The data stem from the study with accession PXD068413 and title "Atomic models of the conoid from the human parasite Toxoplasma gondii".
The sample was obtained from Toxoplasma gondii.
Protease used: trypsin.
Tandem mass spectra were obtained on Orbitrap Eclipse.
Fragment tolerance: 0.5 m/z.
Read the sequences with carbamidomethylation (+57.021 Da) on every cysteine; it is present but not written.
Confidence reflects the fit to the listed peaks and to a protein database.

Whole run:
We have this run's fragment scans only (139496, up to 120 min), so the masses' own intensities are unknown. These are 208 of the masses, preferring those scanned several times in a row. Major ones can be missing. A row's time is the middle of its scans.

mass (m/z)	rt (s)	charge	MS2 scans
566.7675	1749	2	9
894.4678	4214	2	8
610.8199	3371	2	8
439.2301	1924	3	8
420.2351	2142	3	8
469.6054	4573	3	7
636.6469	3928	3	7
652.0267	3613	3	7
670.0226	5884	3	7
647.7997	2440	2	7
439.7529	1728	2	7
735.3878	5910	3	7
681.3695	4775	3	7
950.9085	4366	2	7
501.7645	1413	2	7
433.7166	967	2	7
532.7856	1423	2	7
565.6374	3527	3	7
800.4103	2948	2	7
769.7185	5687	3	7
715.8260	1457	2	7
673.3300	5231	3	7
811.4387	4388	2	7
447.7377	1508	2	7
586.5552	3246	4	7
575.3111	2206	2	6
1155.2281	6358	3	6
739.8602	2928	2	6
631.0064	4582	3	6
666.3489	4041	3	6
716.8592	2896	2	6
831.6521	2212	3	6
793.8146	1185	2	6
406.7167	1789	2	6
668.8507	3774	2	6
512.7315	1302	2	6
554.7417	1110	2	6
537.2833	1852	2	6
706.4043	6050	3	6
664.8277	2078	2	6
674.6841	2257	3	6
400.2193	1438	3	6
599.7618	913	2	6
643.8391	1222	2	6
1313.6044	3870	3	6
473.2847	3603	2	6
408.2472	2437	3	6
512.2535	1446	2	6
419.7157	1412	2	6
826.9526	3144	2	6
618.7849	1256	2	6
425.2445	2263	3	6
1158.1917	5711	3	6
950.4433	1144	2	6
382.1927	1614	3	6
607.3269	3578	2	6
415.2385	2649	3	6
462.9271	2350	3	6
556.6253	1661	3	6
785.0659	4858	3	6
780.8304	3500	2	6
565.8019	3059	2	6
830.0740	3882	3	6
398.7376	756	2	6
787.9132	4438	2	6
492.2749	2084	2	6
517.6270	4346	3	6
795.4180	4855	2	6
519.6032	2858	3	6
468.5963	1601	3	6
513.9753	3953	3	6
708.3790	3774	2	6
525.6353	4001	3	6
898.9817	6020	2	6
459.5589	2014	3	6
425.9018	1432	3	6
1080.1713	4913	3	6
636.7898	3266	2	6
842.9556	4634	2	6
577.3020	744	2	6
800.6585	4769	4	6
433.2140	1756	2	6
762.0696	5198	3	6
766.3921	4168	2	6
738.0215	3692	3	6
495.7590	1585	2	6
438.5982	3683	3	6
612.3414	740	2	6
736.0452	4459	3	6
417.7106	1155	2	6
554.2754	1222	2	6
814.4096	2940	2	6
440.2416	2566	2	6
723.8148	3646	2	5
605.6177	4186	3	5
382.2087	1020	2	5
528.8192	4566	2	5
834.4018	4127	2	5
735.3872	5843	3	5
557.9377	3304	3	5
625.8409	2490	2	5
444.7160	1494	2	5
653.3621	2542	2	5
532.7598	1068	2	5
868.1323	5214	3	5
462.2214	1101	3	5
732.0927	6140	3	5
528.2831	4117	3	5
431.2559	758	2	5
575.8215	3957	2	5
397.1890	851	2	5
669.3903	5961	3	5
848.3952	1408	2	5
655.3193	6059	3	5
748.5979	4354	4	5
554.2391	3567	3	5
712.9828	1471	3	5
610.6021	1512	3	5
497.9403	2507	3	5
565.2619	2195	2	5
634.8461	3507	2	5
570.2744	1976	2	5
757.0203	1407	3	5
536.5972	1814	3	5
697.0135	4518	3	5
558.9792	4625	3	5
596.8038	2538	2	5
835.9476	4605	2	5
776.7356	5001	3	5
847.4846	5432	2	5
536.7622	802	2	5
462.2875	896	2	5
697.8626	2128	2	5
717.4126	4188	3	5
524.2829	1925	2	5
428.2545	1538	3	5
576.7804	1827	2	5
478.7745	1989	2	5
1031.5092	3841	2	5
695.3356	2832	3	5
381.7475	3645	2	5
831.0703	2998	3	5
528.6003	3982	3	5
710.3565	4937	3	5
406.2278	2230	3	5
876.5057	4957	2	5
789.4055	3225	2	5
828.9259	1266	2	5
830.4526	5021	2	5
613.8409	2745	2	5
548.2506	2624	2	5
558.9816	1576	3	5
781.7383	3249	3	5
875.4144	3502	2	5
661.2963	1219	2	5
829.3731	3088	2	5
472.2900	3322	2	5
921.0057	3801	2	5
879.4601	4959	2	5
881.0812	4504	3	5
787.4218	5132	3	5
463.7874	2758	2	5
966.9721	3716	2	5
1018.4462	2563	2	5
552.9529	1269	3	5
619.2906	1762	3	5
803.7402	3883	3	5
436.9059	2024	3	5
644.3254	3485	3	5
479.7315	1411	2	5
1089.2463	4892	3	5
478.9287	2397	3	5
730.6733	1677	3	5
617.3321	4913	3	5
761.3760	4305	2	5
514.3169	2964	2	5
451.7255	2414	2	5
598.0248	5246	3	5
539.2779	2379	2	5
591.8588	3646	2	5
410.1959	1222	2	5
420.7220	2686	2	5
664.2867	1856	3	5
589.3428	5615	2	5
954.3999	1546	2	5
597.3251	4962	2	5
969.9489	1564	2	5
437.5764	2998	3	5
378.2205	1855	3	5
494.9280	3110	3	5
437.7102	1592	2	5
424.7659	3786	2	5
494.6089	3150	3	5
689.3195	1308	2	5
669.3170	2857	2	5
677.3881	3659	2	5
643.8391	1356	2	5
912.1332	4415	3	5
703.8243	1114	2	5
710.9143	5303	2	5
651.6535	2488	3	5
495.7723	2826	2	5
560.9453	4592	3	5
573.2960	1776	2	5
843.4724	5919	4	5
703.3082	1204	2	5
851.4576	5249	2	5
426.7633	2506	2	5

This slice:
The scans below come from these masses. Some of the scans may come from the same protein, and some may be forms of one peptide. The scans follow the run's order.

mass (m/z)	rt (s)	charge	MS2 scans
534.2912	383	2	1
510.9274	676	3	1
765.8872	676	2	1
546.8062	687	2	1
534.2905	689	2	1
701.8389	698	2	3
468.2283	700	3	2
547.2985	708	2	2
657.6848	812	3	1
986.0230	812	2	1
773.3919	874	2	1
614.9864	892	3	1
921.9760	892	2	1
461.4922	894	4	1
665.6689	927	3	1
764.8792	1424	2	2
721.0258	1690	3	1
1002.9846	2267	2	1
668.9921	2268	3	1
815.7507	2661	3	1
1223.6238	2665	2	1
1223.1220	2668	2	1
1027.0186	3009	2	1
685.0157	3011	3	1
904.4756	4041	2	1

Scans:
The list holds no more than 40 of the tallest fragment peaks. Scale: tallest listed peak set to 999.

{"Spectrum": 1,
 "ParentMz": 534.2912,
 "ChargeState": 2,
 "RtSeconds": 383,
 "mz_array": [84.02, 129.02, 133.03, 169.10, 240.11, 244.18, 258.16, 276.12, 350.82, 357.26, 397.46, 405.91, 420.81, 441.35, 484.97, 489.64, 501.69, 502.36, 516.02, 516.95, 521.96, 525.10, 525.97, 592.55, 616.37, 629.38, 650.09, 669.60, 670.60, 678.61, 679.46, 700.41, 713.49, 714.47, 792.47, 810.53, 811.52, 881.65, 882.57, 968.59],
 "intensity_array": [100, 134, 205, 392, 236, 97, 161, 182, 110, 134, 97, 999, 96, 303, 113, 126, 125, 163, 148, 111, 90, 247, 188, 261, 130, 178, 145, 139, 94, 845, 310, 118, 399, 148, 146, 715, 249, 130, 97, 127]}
Candidate: VSAPPPKDEK
Probability correct: 99%
Marked peaks: 276.12 (y2), 616.37 (y5), 713.49 (y6), 357.26 (y6++), 810.53 (y7), 405.91 (y7++), 881.65 (y8), 441.35 (y8++), 968.59 (y9), 484.97 (y9++), 258.16 (b3), 792.47 (b8), 502.36 (y4-NH3), 169.10 (b2-H2O), 240.11 (b3-H2O), 714.47 (y6 iso1), 811.52 (y7 iso1)

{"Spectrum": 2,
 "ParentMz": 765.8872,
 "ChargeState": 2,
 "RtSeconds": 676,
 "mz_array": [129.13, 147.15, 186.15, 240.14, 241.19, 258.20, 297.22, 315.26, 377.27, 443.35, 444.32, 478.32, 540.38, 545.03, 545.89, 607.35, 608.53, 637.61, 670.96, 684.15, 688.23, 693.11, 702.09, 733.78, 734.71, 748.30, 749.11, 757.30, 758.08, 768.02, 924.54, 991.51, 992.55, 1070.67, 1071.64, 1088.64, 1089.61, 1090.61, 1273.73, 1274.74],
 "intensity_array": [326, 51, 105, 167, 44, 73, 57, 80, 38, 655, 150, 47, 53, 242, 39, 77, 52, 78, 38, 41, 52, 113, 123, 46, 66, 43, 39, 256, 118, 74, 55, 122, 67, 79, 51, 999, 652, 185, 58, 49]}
Candidate: KEGKPPATDETTEK
Probability correct: 99%
Marked peaks: 147.15 (y1), 377.27 (y3), 478.32 (y4), 607.35 (y5), 991.51 (y9), 1088.64 (y10), 545.03 (y10++), 1273.73 (y12), 702.09 (y13++), 315.26 (b3), 443.35 (b4), 540.38 (b5), 924.54 (b9), 129.13 (y1-H2O), 1070.67 (y10-H2O), 240.14 (b2-H2O), 297.22 (b3-H2O), 693.11 (b13++ or y13-H2O++), 757.30 (precursor-H2O++), 444.32 (b4 iso1), 992.55 (y9 iso1), 1089.61 (y10 iso1), 1274.74 (y12 iso1)

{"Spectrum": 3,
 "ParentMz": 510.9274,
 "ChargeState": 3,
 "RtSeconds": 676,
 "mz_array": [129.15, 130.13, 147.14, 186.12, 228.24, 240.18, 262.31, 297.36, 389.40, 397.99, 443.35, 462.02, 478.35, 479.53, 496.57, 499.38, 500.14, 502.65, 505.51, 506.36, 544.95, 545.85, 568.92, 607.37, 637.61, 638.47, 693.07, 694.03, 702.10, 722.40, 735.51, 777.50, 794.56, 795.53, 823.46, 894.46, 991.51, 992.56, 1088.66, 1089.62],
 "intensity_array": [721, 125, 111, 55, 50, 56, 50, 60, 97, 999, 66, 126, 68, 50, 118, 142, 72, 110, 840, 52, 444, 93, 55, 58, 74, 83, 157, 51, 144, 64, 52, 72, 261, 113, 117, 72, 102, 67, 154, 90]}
The same neutral mass as scan 2, at another charge and at about the same time. The peaks in common include scan 2's b4, y1, y4, y5, y9, y10, y10++ and y13++.
Candidate: KEGKPPATDETTEK
Probability correct: 99%
Marked peaks: 147.14 (y1), 478.35 (y4), 607.37 (y5), 722.40 (y6), 823.46 (y7), 894.46 (y8), 991.51 (y9), 496.57 (y9++), 1088.66 (y10), 544.95 (y10++), 702.10 (y13++), 443.35 (b4), 129.15 (y1-H2O), 240.18 (b2-H2O), 297.36 (b3-H2O), 568.92 (b11-H2O++), 693.07 (b13++ or y13-H2O++), 992.56 (y9 iso1), 1089.62 (y10 iso1)

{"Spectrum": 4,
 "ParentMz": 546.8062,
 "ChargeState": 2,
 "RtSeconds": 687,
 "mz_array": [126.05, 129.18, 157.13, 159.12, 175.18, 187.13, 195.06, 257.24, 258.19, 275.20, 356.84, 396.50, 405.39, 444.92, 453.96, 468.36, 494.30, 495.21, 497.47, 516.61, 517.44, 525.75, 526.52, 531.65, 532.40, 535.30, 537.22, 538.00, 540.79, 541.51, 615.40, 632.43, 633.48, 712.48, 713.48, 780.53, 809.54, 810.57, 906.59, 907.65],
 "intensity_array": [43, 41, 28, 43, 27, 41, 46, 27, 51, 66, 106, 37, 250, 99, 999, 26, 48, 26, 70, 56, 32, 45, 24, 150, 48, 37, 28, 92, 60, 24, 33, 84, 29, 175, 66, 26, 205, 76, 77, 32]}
Candidate: VSPPPPKDQK
Probability correct: 99%
Marked peaks: 275.20 (y2), 615.40 (y5), 712.48 (y6), 356.84 (y6++), 809.54 (y7), 405.39 (y7++), 906.59 (y8), 453.96 (y8++), 497.47 (y9++), 187.13 (b2), 129.18 (y1-H2O), 257.24 (y2-H2O), 258.19 (y2-NH3), 444.92 (y8-H2O++), 159.12 (a2), 538.00 (precursor-H2O++), 713.48 (y6 iso1), 810.57 (y7 iso1), 907.65 (y8 iso1)

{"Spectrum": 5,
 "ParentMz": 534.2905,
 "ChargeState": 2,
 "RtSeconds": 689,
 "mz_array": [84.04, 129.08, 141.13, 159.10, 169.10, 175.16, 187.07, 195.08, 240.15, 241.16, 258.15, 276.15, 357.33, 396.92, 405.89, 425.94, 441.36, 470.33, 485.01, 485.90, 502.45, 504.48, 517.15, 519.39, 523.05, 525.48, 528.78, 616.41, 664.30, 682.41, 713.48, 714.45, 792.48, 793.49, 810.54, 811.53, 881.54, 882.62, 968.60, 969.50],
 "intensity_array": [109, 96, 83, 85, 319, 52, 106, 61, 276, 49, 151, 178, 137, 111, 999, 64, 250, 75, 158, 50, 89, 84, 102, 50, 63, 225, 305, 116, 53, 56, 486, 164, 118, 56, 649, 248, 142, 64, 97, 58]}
The same precursor as scan 1, but 5 min later. The peaks in common include scan 1's y6, y6++, y7, y7++, y8, y8++, y9 and y9++.
Candidate: VSAPPPKDEK
Probability correct: 99%
Marked peaks: 276.15 (y2), 519.39 (y4), 616.41 (y5), 713.48 (y6), 357.33 (y6++), 810.54 (y7), 405.89 (y7++), 881.54 (y8), 441.36 (y8++), 968.60 (y9), 485.01 (y9++), 187.07 (b2), 258.15 (b3), 792.48 (b8), 129.08 (y1-H2O), 169.10 (b2-H2O), 240.15 (b3-H2O), 159.10 (a2), 396.92 (b8++ or y7-H2O++), 525.48 (precursor-H2O++), 714.45 (y6 iso1), 811.53 (y7 iso1), 882.62 (y8 iso1), 969.50 (y9 iso1)

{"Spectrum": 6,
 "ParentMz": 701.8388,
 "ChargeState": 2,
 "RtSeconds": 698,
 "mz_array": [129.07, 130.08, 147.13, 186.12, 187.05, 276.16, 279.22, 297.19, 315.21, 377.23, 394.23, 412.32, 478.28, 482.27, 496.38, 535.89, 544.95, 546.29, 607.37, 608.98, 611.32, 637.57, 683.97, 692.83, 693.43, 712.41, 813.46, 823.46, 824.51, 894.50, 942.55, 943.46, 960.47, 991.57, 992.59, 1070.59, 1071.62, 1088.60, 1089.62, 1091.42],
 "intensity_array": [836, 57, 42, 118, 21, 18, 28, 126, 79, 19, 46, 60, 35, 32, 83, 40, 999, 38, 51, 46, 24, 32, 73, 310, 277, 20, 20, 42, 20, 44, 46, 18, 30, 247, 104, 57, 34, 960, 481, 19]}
Compared with scan 2, this peptide measures about 128.10 Da lighter. The peaks in common include that scan's y1, y3, y4, y5, y9, y10 and y10++. Moved by the same mass, divided by the ion's charge: scan 2's b4 to 315.21 (b3 here), b5 to 412.32 (b4 here), y13++ to 637.57 (y12++ here).
Candidate: EGKPPATDETTEK
Probability correct: 99%
Marked peaks: 147.13 (y1), 276.16 (y2), 377.23 (y3), 478.28 (y4), 607.37 (y5), 823.46 (y7), 894.50 (y8), 991.57 (y9), 496.38 (y9++), 1088.60 (y10), 544.95 (y10++), 608.98 (y11++), 637.57 (y12++), 315.21 (b3), 412.32 (b4), 129.07 (y1-H2O), 1070.59 (y10-H2O), 535.89 (y10-H2O++), 297.19 (b3-H2O), 394.23 (b4-H2O), 692.83 (precursor-H2O++), 824.51 (y7 iso1), 992.59 (y9 iso1), 1089.62 (y10 iso1)

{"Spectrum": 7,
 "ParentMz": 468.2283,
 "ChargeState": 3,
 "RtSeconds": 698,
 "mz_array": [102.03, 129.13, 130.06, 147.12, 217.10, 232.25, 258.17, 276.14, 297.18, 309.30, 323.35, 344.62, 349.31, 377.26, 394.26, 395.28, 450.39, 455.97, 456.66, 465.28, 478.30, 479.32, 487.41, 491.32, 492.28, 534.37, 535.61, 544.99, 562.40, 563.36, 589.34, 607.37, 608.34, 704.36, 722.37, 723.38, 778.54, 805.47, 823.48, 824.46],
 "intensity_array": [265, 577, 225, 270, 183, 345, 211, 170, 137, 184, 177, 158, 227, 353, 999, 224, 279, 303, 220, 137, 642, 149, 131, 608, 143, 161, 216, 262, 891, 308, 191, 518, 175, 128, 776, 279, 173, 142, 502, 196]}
The same neutral mass as scan 6, at another charge and at about the same time. The peaks in common include that scan's y1, y2, y3, y4, y5, y7 and y10++.
Candidate: EGKPPATDETTEK
Probability correct: 99%
Marked peaks: 147.12 (y1), 276.14 (y2), 377.26 (y3), 478.30 (y4), 607.37 (y5), 722.37 (y6), 823.48 (y7), 544.99 (y10++), 129.13 (y1-H2O), 258.17 (y2-H2O), 589.34 (y5-H2O), 704.36 (y6-H2O), 487.41 (y9-H2O++), 297.18 (b3-H2O), 394.26 (b4-H2O), 491.32 (b5-H2O), 102.03 (a1), 479.32 (y4 iso1), 608.34 (y5 iso1), 723.38 (y6 iso1), 824.46 (y7 iso1)

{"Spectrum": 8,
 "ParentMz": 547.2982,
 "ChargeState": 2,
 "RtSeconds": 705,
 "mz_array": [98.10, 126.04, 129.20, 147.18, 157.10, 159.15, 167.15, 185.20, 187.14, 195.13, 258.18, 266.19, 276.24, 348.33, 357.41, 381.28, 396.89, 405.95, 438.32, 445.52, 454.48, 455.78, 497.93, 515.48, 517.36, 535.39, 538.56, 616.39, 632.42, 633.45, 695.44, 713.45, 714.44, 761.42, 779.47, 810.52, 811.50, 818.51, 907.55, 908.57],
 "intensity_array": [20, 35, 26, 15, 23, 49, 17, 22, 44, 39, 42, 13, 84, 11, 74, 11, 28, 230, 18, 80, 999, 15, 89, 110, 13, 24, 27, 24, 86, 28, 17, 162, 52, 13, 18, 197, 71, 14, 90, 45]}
Candidate: VSPPPPKDEK
Probability correct: 99%
Marked peaks: 147.18 (y1), 276.24 (y2), 616.39 (y5), 713.45 (y6), 357.41 (y6++), 810.52 (y7), 405.95 (y7++), 907.55 (y8), 454.48 (y8++), 497.93 (y9++), 187.14 (b2), 381.28 (b4), 818.51 (b8), 129.20 (y1-H2O), 258.18 (y2-H2O), 695.44 (y6-H2O), 396.89 (y7-H2O++), 266.19 (b3-H2O), 159.15 (a2), 538.56 (precursor-H2O++), 714.44 (y6 iso1), 811.50 (y7 iso1), 908.57 (y8 iso1)

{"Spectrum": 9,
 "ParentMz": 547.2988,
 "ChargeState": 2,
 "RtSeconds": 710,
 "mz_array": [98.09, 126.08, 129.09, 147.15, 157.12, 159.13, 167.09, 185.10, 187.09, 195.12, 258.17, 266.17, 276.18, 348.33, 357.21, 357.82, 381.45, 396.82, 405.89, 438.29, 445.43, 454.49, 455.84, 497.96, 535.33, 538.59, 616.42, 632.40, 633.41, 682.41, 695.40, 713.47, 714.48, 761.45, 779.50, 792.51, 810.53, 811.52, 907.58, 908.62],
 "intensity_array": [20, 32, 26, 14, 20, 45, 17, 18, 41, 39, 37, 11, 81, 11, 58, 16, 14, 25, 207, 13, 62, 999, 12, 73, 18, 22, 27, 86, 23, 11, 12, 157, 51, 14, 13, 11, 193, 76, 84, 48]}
Same precursor as scan 8 and at about the same time. Shared peaks include that scan's y5, y6, y6++, y7, y7++, y8, y8++ and y9++.
Candidate: VSPPPPKDEK
Probability correct: 99%
Marked peaks: 147.15 (y1), 276.18 (y2), 616.42 (y5), 713.47 (y6), 357.21 (y6++), 810.53 (y7), 405.89 (y7++), 907.58 (y8), 454.49 (y8++), 497.96 (y9++), 187.09 (b2), 129.09 (y1-H2O), 258.17 (y2-H2O), 792.51 (y7-H2O), 396.82 (y7-H2O++), 445.43 (y8-H2O++), 159.13 (a2), 538.59 (precursor-H2O++), 714.48 (y6 iso1), 811.52 (y7 iso1), 908.62 (y8 iso1)

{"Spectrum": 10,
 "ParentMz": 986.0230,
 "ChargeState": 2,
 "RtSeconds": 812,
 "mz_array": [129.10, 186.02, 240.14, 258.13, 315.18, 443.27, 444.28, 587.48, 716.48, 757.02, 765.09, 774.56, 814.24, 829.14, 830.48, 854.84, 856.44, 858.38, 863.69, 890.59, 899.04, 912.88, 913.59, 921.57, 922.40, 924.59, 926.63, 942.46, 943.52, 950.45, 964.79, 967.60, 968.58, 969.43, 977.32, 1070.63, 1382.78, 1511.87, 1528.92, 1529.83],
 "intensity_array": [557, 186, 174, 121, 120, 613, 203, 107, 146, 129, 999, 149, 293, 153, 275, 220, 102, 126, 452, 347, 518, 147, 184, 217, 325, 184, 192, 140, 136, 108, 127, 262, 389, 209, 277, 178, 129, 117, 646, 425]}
Against scan 3, this peptide measures about 440.27 Da heavier. The peaks in common include that scan's b4. Moved by the same mass, divided by the ion's charge: scan 3's y1 to 587.48 (y5 here), y10 to 1528.92 (y14 here), y10++ to 765.09 (y14++ here), y13++ to 922.40 (y17++ here).
Candidate: KEGKPPATDETTEKNVVK
Probability correct: 99%
Marked peaks: 587.48 (y5), 716.48 (y6), 1528.92 (y14), 765.09 (y14++), 829.14 (y15++), 922.40 (y17++), 258.13 (b2), 315.18 (b3), 443.27 (b4), 924.59 (b9), 757.02 (b14++), 814.24 (b15++), 863.69 (b16++), 129.10 (y1-H2O), 1511.87 (y14-NH3), 240.14 (b2-H2O), 977.32 (precursor-H2O++), 444.28 (b4 iso1), 1529.83 (y14 iso1)

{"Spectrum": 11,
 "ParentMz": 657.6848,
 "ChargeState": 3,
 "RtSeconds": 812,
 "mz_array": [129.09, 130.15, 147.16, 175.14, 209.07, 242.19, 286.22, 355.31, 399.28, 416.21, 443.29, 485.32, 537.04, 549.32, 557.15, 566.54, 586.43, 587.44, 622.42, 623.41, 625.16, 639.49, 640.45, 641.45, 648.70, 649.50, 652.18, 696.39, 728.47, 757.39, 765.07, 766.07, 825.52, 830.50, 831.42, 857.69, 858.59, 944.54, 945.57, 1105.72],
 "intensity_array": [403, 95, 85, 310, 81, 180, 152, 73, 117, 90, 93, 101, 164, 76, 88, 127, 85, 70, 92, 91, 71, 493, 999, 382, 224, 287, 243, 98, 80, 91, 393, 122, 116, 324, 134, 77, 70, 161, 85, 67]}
Compared with scan 3, the neutral mass is about 440.27 Da heavier. Shared peaks include scan 3's b4 and y1. Shifted by that mass, divided by the ion's charge: that scan's y10++ to 765.07 (y14++ here).
Candidate: KEGKPPATDETTEKNVVK
Probability correct: 60%
Marked peaks: 147.16 (y1), 765.07 (y14++), 857.69 (y16++), 443.29 (b4), 129.09 (y1-H2O)

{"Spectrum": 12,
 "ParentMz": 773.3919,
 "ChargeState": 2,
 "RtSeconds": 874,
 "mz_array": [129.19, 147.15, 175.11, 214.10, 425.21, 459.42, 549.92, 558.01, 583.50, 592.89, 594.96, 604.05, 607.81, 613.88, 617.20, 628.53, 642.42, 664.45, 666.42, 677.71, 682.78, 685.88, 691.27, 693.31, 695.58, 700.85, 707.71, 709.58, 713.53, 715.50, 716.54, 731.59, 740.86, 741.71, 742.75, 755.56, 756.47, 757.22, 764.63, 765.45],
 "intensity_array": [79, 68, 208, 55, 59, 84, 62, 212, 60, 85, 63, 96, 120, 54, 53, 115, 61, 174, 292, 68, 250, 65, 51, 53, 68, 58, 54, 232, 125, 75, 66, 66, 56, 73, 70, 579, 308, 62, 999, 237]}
Candidate: QPDTGETTEKNVVK
Probability correct: 90%
Marked peaks: 147.15 (y1), 459.42 (y4), 709.58 (y13++), 628.53 (b6), 129.19 (y1-H2O), 425.21 (b4-NH3), 764.63 (precursor-H2O++)

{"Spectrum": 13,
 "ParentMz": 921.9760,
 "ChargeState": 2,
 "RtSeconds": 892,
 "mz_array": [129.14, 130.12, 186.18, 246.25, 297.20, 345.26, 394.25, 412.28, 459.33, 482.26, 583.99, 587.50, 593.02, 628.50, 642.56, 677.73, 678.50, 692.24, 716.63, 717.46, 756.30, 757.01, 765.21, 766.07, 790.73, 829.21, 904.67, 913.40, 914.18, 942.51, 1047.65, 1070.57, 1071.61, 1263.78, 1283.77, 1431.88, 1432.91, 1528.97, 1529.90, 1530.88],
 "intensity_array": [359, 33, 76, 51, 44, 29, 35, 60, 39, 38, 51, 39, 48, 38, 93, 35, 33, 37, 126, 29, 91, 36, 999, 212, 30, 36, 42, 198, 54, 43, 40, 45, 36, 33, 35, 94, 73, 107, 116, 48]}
Against scan 10, this peptide measures about 128.09 Da lighter. The peaks in common include scan 10's y5, y14, y14++ and y15++.
Candidate: EGKPPATDETTEKNVVK
Probability correct: 99%
Marked peaks: 246.25 (y2), 345.26 (y3), 459.33 (y4), 587.50 (y5), 1047.65 (y9), 1263.78 (y11), 1431.88 (y13), 1528.97 (y14), 765.21 (y14++), 829.21 (y15++), 412.28 (b4), 129.14 (y1-H2O), 756.30 (y14-H2O++), 297.20 (b3-H2O), 394.25 (b4-H2O), 716.63 (y6 or y13++), 913.40 (precursor-H2O++), 1432.91 (y13 iso1), 1529.90 (y14 iso1)

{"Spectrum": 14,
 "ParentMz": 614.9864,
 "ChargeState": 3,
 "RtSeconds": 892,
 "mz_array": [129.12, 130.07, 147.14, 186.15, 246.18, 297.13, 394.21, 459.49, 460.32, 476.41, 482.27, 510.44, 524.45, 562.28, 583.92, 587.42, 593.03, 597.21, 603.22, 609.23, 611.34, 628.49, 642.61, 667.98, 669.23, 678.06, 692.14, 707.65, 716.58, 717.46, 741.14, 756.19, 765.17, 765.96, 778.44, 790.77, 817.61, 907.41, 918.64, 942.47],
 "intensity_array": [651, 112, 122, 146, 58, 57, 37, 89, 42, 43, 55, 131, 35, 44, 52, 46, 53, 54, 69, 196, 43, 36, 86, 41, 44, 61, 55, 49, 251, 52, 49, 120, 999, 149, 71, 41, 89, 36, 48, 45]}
The same neutral mass as scan 13, in a different charge state and at about the same time. Shared peaks include scan 13's y2, y4, y5 and y14++.
Candidate: EGKPPATDETTEKNVVK
Probability correct: 99%
Marked peaks: 147.14 (y1), 246.18 (y2), 459.49 (y4), 587.42 (y5), 817.61 (y7), 918.64 (y8), 524.45 (y9++), 667.98 (y12++), 765.17 (y14++), 510.44 (y14+++), 129.12 (y1-H2O), 756.19 (y14-H2O++), 778.44 (b8-H2O), 716.58 (y6 or y13++), 609.23 (precursor-H2O+++)

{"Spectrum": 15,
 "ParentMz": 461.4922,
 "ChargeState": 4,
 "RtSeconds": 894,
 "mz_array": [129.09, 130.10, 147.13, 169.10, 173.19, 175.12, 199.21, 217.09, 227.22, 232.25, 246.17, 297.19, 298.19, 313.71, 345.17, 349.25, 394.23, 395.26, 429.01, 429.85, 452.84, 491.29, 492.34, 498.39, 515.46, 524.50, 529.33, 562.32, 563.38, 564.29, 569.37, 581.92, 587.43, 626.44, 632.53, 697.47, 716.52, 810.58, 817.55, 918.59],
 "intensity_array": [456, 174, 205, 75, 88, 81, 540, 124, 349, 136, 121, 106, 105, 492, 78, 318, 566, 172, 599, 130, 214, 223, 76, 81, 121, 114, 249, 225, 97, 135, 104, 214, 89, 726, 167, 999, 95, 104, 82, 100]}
The same neutral mass as scan 13, at another charge and at about the same time. Recurring here: scan 13's y2, y3 and y5.
Candidate: EGKPPATDETTEKNVVK
Probability correct: 99%
Marked peaks: 147.13 (y1), 246.17 (y2), 345.17 (y3), 173.19 (y3++), 587.43 (y5), 817.55 (y7), 918.59 (y8), 524.50 (y9++), 581.92 (y10++), 632.53 (y11++), 564.29 (b11++), 129.09 (y1-H2O), 569.37 (y5-H2O), 515.46 (y9-H2O++), 169.10 (b2-H2O), 297.19 (b3-H2O), 394.23 (b4-H2O), 491.29 (b5-H2O), 562.32 (b6-H2O), 716.52 (y6 or y13++), 395.26 (b4-H2O iso1), 563.38 (b6-H2O iso1)

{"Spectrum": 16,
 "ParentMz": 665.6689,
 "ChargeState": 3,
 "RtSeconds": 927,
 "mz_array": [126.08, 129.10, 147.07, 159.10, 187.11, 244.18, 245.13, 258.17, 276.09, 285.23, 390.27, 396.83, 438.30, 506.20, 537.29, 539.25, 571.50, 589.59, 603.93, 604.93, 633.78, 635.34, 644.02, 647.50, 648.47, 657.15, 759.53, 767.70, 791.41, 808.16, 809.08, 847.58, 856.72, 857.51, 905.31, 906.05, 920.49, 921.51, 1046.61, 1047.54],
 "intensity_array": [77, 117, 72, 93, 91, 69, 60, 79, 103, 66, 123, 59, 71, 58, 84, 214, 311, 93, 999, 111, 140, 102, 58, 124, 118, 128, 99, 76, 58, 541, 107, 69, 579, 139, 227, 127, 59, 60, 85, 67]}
Relative to scan 9, this peptide measures about 901.40 Da heavier. Recurring here: scan 9's b2, y1 and y2. Shifted by that mass, divided by the ion's charge: scan 9's y6++ to 808.16 (y14++ here), y7++ to 856.72 (y15++ here), y8++ to 905.31 (y16++ here).
Candidate: VSPPPPKDEKEGVETEEK
Probability correct: 99%
Marked peaks: 147.07 (y1), 276.09 (y2), 506.20 (y4), 635.34 (y5), 791.41 (y7), 920.49 (y8), 589.59 (y10++), 759.53 (y13++), 808.16 (y14++), 539.25 (y14+++), 856.72 (y15++), 571.50 (y15+++), 905.31 (y16++), 603.93 (y16+++), 187.11 (b2), 129.10 (y1-H2O), 258.17 (y2-H2O), 847.58 (y15-H2O++), 159.10 (a2)

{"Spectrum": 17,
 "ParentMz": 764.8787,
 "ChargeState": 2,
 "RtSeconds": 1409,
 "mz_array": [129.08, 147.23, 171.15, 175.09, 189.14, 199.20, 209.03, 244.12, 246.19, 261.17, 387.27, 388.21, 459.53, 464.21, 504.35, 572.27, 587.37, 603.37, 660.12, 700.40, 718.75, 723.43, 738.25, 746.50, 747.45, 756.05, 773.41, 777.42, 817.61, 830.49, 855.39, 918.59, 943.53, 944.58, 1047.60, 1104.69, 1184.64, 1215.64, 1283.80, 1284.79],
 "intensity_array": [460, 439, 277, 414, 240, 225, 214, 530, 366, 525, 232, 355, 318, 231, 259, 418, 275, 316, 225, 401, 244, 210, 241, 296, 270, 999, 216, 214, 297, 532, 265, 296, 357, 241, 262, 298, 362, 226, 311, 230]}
Candidate: [-17.0265]-QPDTGETTEKNVVK
Probability correct: 99%
Marked peaks: 147.23 (y1), 246.19 (y2), 459.53 (y4), 587.37 (y5), 817.61 (y7), 918.59 (y8), 1047.60 (y9), 1104.69 (y10), 603.37 (y11++), 209.03 (b2), 1184.64 (b11), 1283.80 (b12), 129.08 (y1-H2O), 464.21 (b5-H2O), 756.05 (precursor-H2O++), 1284.79 (b12 iso1)

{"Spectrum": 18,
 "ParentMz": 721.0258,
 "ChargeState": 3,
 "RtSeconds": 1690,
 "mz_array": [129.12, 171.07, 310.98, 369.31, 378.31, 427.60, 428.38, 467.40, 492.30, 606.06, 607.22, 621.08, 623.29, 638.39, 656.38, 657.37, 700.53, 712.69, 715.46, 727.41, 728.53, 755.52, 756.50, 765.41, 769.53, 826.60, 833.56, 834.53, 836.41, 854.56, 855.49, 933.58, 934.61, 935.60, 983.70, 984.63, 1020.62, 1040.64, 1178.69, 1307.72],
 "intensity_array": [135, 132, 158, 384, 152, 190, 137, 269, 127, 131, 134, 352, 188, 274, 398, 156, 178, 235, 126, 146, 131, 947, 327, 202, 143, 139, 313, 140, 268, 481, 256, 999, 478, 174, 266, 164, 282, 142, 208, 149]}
Candidate: REAPTTVVEGTSPASAETTEK
Probability correct: 99%
Marked peaks: 765.41 (y7), 836.41 (y8), 933.58 (y9), 467.40 (y9++), 1020.62 (y10), 1178.69 (y12), 1307.72 (y13), 656.38 (b6), 755.52 (b7), 378.31 (b7++), 983.70 (b9), 492.30 (b9++), 1040.64 (b10), 638.39 (b6-H2O), 606.06 (b12-H2O++), 833.56 (b17-H2O++), 826.60 (a8), 129.12 (a1 or y1-H2O), 854.56 (b8 or y17++), 715.46 (precursor-H2O+++), 657.37 (b6 iso1), 756.50 (b7 iso1), 934.61 (y9 iso1), 984.63 (b9 iso1)

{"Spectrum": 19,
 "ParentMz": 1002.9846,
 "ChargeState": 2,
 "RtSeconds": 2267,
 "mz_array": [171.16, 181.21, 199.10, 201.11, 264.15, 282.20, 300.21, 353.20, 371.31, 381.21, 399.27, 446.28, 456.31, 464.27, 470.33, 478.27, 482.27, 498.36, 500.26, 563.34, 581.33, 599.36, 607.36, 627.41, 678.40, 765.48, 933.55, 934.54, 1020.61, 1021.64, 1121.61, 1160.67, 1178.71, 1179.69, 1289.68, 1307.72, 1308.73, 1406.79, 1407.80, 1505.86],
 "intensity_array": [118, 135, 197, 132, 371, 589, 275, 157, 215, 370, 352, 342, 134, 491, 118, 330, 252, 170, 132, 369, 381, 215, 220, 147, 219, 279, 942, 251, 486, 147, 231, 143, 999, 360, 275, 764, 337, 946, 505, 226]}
Against scan 18, the neutral mass is about 156.10 Da lighter. The peaks in common include that scan's y7, y9, y10, y12 and y13. Shifted by that mass: scan 18's b6 to 500.26 (b5 here), b7 to 599.36 (b6 here).
Candidate: EAPTTVVEGTSPASAETTEK
Probability correct: 99%
Marked peaks: 478.27 (y4), 607.36 (y5), 678.40 (y6), 765.48 (y7), 933.55 (y9), 1020.61 (y10), 1121.61 (y11), 1178.71 (y12), 1307.72 (y13), 1406.79 (y14), 1505.86 (y15), 201.11 (b2), 399.27 (b4), 500.26 (b5), 599.36 (b6), 1160.67 (y12-H2O), 1289.68 (y13-H2O), 381.21 (b4-H2O), 482.27 (b5-H2O), 581.33 (b6-H2O), 371.31 (a4), 934.54 (y9 iso1), 1021.64 (y10 iso1), 1179.69 (y12 iso1), 1308.73 (y13 iso1), 1407.80 (y14 iso1)

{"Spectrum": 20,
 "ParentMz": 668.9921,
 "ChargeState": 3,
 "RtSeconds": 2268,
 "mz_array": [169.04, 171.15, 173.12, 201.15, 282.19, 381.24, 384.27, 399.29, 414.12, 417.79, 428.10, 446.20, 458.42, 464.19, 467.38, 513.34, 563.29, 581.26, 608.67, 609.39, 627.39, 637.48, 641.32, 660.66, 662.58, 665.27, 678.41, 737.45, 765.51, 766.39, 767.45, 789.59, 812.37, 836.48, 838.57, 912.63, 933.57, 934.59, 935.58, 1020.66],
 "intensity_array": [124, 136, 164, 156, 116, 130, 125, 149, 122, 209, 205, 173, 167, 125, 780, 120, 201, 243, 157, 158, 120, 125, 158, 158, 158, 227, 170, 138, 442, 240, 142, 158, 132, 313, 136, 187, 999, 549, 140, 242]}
Same neutral mass as scan 19, in a different charge state and at about the same time. The peaks in common include scan 19's b2, b4, y6, y7, y9 and y10.
Candidate: EAPTTVVEGTSPASAETTEK
Probability correct: 90%
Marked peaks: 678.41 (y6), 765.51 (y7), 836.48 (y8), 933.57 (y9), 467.38 (y9++), 1020.66 (y10), 201.15 (b2), 399.29 (b4), 381.24 (b4-H2O), 173.12 (a2), 766.39 (y7 iso1), 934.59 (y9 iso1)

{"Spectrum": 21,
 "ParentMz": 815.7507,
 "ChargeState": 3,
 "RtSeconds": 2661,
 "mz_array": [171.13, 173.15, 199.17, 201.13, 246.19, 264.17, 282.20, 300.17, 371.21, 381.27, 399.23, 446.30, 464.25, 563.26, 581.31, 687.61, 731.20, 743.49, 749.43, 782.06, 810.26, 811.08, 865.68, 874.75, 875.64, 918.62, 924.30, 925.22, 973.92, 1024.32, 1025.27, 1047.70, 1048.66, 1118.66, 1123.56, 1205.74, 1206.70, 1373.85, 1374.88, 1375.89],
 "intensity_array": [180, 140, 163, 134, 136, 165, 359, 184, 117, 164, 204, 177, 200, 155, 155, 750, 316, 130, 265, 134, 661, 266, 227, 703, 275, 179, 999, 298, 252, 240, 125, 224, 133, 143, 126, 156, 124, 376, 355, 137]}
Against scan 19, the neutral mass is about 440.28 Da heavier. Shared peaks include that scan's b2 and b4. Shifted by that mass: scan 19's y4 to 918.62 (y8 here), y5 to 1047.70 (y9 here), y6 to 1118.66 (y10 here), y7 to 1205.74 (y11 here), y9 to 1373.85 (y13 here).
Candidate: EAPTTVVEGTSPASAETTEKNVVK
Probability correct: 99%
Marked peaks: 246.19 (y2), 918.62 (y8), 1047.70 (y9), 1118.66 (y10), 1205.74 (y11), 1373.85 (y13), 687.61 (y13++), 731.20 (y14++), 874.75 (y17++), 924.30 (y18++), 973.92 (y19++), 1024.32 (y20++), 1123.56 (y22++), 749.43 (y22+++), 201.13 (b2), 399.23 (b4), 381.27 (b4-H2O), 581.31 (b6-H2O), 371.21 (a4), 173.15 (a2 or y3++), 865.68 (b18++ or y17-H2O++), 1048.66 (y9 iso1), 1206.70 (y11 iso1), 1374.88 (y13 iso1)

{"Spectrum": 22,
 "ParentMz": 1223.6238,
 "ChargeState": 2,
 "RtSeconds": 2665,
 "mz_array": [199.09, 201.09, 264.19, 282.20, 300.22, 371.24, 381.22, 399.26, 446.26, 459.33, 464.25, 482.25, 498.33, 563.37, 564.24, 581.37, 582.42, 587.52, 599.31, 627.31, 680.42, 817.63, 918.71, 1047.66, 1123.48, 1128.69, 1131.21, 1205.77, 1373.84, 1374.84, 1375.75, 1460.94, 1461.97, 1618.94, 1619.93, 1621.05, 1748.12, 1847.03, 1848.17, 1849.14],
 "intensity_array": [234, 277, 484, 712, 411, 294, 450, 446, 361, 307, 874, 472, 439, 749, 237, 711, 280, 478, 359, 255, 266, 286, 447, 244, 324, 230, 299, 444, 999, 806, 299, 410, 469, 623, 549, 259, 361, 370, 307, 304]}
Candidate: EAPTTVVEGTSPASAETTEKNVVK selected as M+1
Probability correct: 99%
Marked peaks: 459.33 (y4), 587.52 (y5), 817.63 (y7), 918.71 (y8), 1047.66 (y9), 1205.77 (y11), 1373.84 (y13), 1460.94 (y14), 1618.94 (y16), 1748.12 (y17), 1847.03 (y18), 1123.48 (y22++), 201.09 (b2), 399.26 (b4), 599.31 (b6), 381.22 (b4-H2O), 482.25 (b5-H2O), 581.37 (b6-H2O), 680.42 (b7-H2O), 371.24 (a4), 582.42 (b6-H2O iso1), 1374.84 (y13 iso1), 1461.97 (y14 iso1), 1619.93 (y16 iso1), 1848.17 (y18 iso1)

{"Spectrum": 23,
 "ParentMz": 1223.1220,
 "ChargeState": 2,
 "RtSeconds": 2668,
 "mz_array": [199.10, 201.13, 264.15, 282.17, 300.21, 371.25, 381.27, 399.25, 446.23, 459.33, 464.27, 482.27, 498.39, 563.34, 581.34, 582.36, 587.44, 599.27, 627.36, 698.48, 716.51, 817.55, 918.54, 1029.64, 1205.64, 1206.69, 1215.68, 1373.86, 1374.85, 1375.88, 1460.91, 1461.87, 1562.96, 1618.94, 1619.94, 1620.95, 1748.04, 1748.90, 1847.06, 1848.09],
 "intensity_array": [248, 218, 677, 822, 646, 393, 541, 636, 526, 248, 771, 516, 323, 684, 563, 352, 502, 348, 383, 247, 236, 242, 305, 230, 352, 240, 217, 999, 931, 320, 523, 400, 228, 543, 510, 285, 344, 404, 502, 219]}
The same neutral mass as scan 21, at another charge and at about the same time. Shared peaks include that scan's b2, b4, y8, y11 and y13.
Candidate: EAPTTVVEGTSPASAETTEKNVVK
Probability correct: 99%
Marked peaks: 459.33 (y4), 587.44 (y5), 716.51 (y6), 817.55 (y7), 918.54 (y8), 1205.64 (y11), 1373.86 (y13), 1460.91 (y14), 1618.94 (y16), 1748.04 (y17), 1847.06 (y18), 201.13 (b2), 399.25 (b4), 599.27 (b6), 698.48 (b7), 1029.64 (y9-H2O), 381.27 (b4-H2O), 482.27 (b5-H2O), 581.34 (b6-H2O), 371.25 (a4), 1206.69 (y11 iso1), 1374.85 (y13 iso1), 1461.87 (y14 iso1), 1619.94 (y16 iso1), 1748.90 (y17 iso1), 1848.09 (y18 iso1)

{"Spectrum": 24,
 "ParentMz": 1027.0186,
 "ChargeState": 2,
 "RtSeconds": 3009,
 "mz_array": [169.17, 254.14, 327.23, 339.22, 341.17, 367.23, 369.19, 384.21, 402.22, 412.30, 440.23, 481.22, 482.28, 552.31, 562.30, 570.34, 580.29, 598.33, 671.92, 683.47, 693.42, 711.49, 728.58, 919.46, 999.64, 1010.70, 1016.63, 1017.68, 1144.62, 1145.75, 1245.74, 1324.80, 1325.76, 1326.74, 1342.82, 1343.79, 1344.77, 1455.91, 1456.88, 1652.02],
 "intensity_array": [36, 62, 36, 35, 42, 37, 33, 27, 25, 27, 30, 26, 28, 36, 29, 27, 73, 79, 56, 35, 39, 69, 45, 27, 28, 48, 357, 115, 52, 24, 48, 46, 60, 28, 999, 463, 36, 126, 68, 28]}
Candidate: SAADGPVLPTQPSSSLNQGAR
Probability correct: 90%
Marked peaks: 919.46 (y9), 1016.63 (y10), 1144.62 (y11), 1245.74 (y12), 1342.82 (y13), 671.92 (y13++), 1455.91 (y14), 1652.02 (y16), 402.22 (b5), 598.33 (b7), 711.49 (b8), 999.64 (y10-NH3), 1324.80 (y13-H2O), 1325.76 (y13-NH3), 327.23 (b4-H2O), 384.21 (b5-H2O), 481.22 (b6-H2O), 482.28 (b6-NH3), 580.29 (b7-H2O), 693.42 (b8-H2O), 570.34 (a7), 683.47 (a8), 1017.68 (y10 iso1), 1145.75 (y11 iso1), 1326.74 (y13-NH3 iso1), 1343.79 (y13 iso1), 1456.88 (y14 iso1)

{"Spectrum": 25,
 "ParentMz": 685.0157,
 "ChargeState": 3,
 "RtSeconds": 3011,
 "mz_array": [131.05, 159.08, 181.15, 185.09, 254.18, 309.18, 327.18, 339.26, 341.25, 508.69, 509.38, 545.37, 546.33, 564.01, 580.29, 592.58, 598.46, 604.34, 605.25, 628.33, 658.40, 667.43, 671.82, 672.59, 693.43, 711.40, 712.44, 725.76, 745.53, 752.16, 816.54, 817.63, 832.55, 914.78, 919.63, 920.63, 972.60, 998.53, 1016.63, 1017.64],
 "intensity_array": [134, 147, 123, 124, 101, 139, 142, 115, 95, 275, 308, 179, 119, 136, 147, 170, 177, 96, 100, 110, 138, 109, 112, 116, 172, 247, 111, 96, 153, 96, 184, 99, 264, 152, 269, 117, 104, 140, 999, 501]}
Same neutral mass as scan 24, at another charge and at about the same time. Shared peaks include scan 24's b7, b8, y9, y10 and y13++.
Candidate: SAADGPVLPTQPSSSLNQGAR
Probability correct: 90%
Marked peaks: 545.37 (y5), 658.40 (y6), 745.53 (y7), 832.55 (y8), 919.63 (y9), 1016.63 (y10), 671.82 (y13++), 159.08 (b2), 598.46 (b7), 711.40 (b8), 564.01 (y11-H2O++), 327.18 (b4-H2O), 580.29 (b7-H2O), 693.43 (b8-H2O), 131.05 (a2), 712.44 (b8 iso1), 920.63 (y9 iso1), 1017.64 (y10 iso1)

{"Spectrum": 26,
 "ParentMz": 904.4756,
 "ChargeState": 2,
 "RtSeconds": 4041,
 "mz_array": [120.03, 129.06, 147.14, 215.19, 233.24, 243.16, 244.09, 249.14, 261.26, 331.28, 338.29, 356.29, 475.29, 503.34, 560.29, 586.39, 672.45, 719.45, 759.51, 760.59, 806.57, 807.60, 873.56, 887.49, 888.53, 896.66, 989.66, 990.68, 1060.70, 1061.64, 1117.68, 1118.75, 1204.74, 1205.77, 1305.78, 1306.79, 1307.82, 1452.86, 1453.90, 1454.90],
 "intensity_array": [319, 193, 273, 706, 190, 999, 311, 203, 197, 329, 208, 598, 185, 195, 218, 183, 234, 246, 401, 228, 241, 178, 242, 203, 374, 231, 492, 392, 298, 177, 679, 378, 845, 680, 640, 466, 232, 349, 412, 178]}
Candidate: EIIFTSGATESNNLALK
Probability correct: 50%
Competing matches: EIIFTSGATESNNIAIK, 50%
Mass alone cannot separate the I and L versions.
Marked peaks for the first candidate: 147.14 (y1), 331.28 (y3), 672.45 (y6), 759.51 (y7), 888.53 (y8), 989.66 (y9), 1060.70 (y10), 1117.68 (y11), 1204.74 (y12), 1305.78 (y13), 1452.86 (y14), 243.16 (b2), 356.29 (b3), 503.34 (b4), 338.29 (b3-H2O), 586.39 (b5-H2O), 215.19 (a2), 475.29 (a4), 120.03 (imm F), 760.59 (y7 iso1), 990.68 (y9 iso1), 1061.64 (y10 iso1), 1118.75 (y11 iso1), 1205.77 (y12 iso1), 1306.79 (y13 iso1)

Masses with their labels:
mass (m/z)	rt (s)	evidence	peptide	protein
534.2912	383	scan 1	VSAPPPKDEK	Uncharacterized protein (A0A7J6K060)
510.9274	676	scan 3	KEGKPPATDETTEK	Uncharacterized protein (A0A7J6K060)
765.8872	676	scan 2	KEGKPPATDETTEK	Uncharacterized protein (A0A7J6K060)
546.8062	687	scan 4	VSPPPPKDQK	Uncharacterized protein (A0A7J6K060)
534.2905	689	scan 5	VSAPPPKDEK	Uncharacterized protein (A0A7J6K060)
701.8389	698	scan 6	EGKPPATDETTEK	Uncharacterized protein (A0A7J6K060)
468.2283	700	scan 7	EGKPPATDETTEK	Uncharacterized protein (A0A7J6K060)
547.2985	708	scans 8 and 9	VSPPPPKDEK	Uncharacterized protein (A0A7J6K060)
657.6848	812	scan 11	KEGKPPATDETTEKNVVK (uncertain)	Uncharacterized protein (A0A7J6K060), if the peptide is right
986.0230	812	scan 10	KEGKPPATDETTEKNVVK	Uncharacterized protein (A0A7J6K060)
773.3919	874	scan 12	QPDTGETTEKNVVK	Uncharacterized protein (A0A7J6K060)
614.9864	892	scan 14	EGKPPATDETTEKNVVK	Uncharacterized protein (A0A7J6K060)
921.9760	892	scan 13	EGKPPATDETTEKNVVK	Uncharacterized protein (A0A7J6K060)
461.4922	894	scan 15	EGKPPATDETTEKNVVK	Uncharacterized protein (A0A7J6K060)
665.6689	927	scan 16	VSPPPPKDEKEGVETEEK	Uncharacterized protein (A0A7J6K060)
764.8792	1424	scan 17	[-17.0265]-QPDTGETTEKNVVK	Uncharacterized protein (A0A7J6K060)
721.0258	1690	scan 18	REAPTTVVEGTSPASAETTEK	Uncharacterized protein (A0A7J6K060)
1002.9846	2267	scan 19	EAPTTVVEGTSPASAETTEK	Uncharacterized protein (A0A7J6K060)
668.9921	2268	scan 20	EAPTTVVEGTSPASAETTEK	Uncharacterized protein (A0A7J6K060)
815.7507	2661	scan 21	EAPTTVVEGTSPASAETTEKNVVK	Uncharacterized protein (A0A7J6K060)
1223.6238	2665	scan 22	EAPTTVVEGTSPASAETTEKNVVK selected as M+1	Uncharacterized protein (A0A7J6K060)
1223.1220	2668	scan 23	EAPTTVVEGTSPASAETTEKNVVK	Uncharacterized protein (A0A7J6K060)
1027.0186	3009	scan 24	SAADGPVLPTQPSSSLNQGAR	Uncharacterized protein (A0A7J6K060)
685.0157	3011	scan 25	SAADGPVLPTQPSSSLNQGAR	Uncharacterized protein (A0A7J6K060)
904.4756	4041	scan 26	EIIFTSGATESNNLALK (I or L uncertain)	-

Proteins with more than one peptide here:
- Scans 1, 2, 3, 4, 5, 6, 7, 8, 9, 10, 12, 13, 14, 15, 16, 17, 18, 19, 20, 21, 22, 23, 24 and 25: 13 peptides of Uncharacterized protein (TGRH88_042650, A0A7J6K060). These scans cover residues 1780-1861, 1884-1897, 1970-1979 and 2006-2015 of its 2034 residues. Scan 11 may belong here too.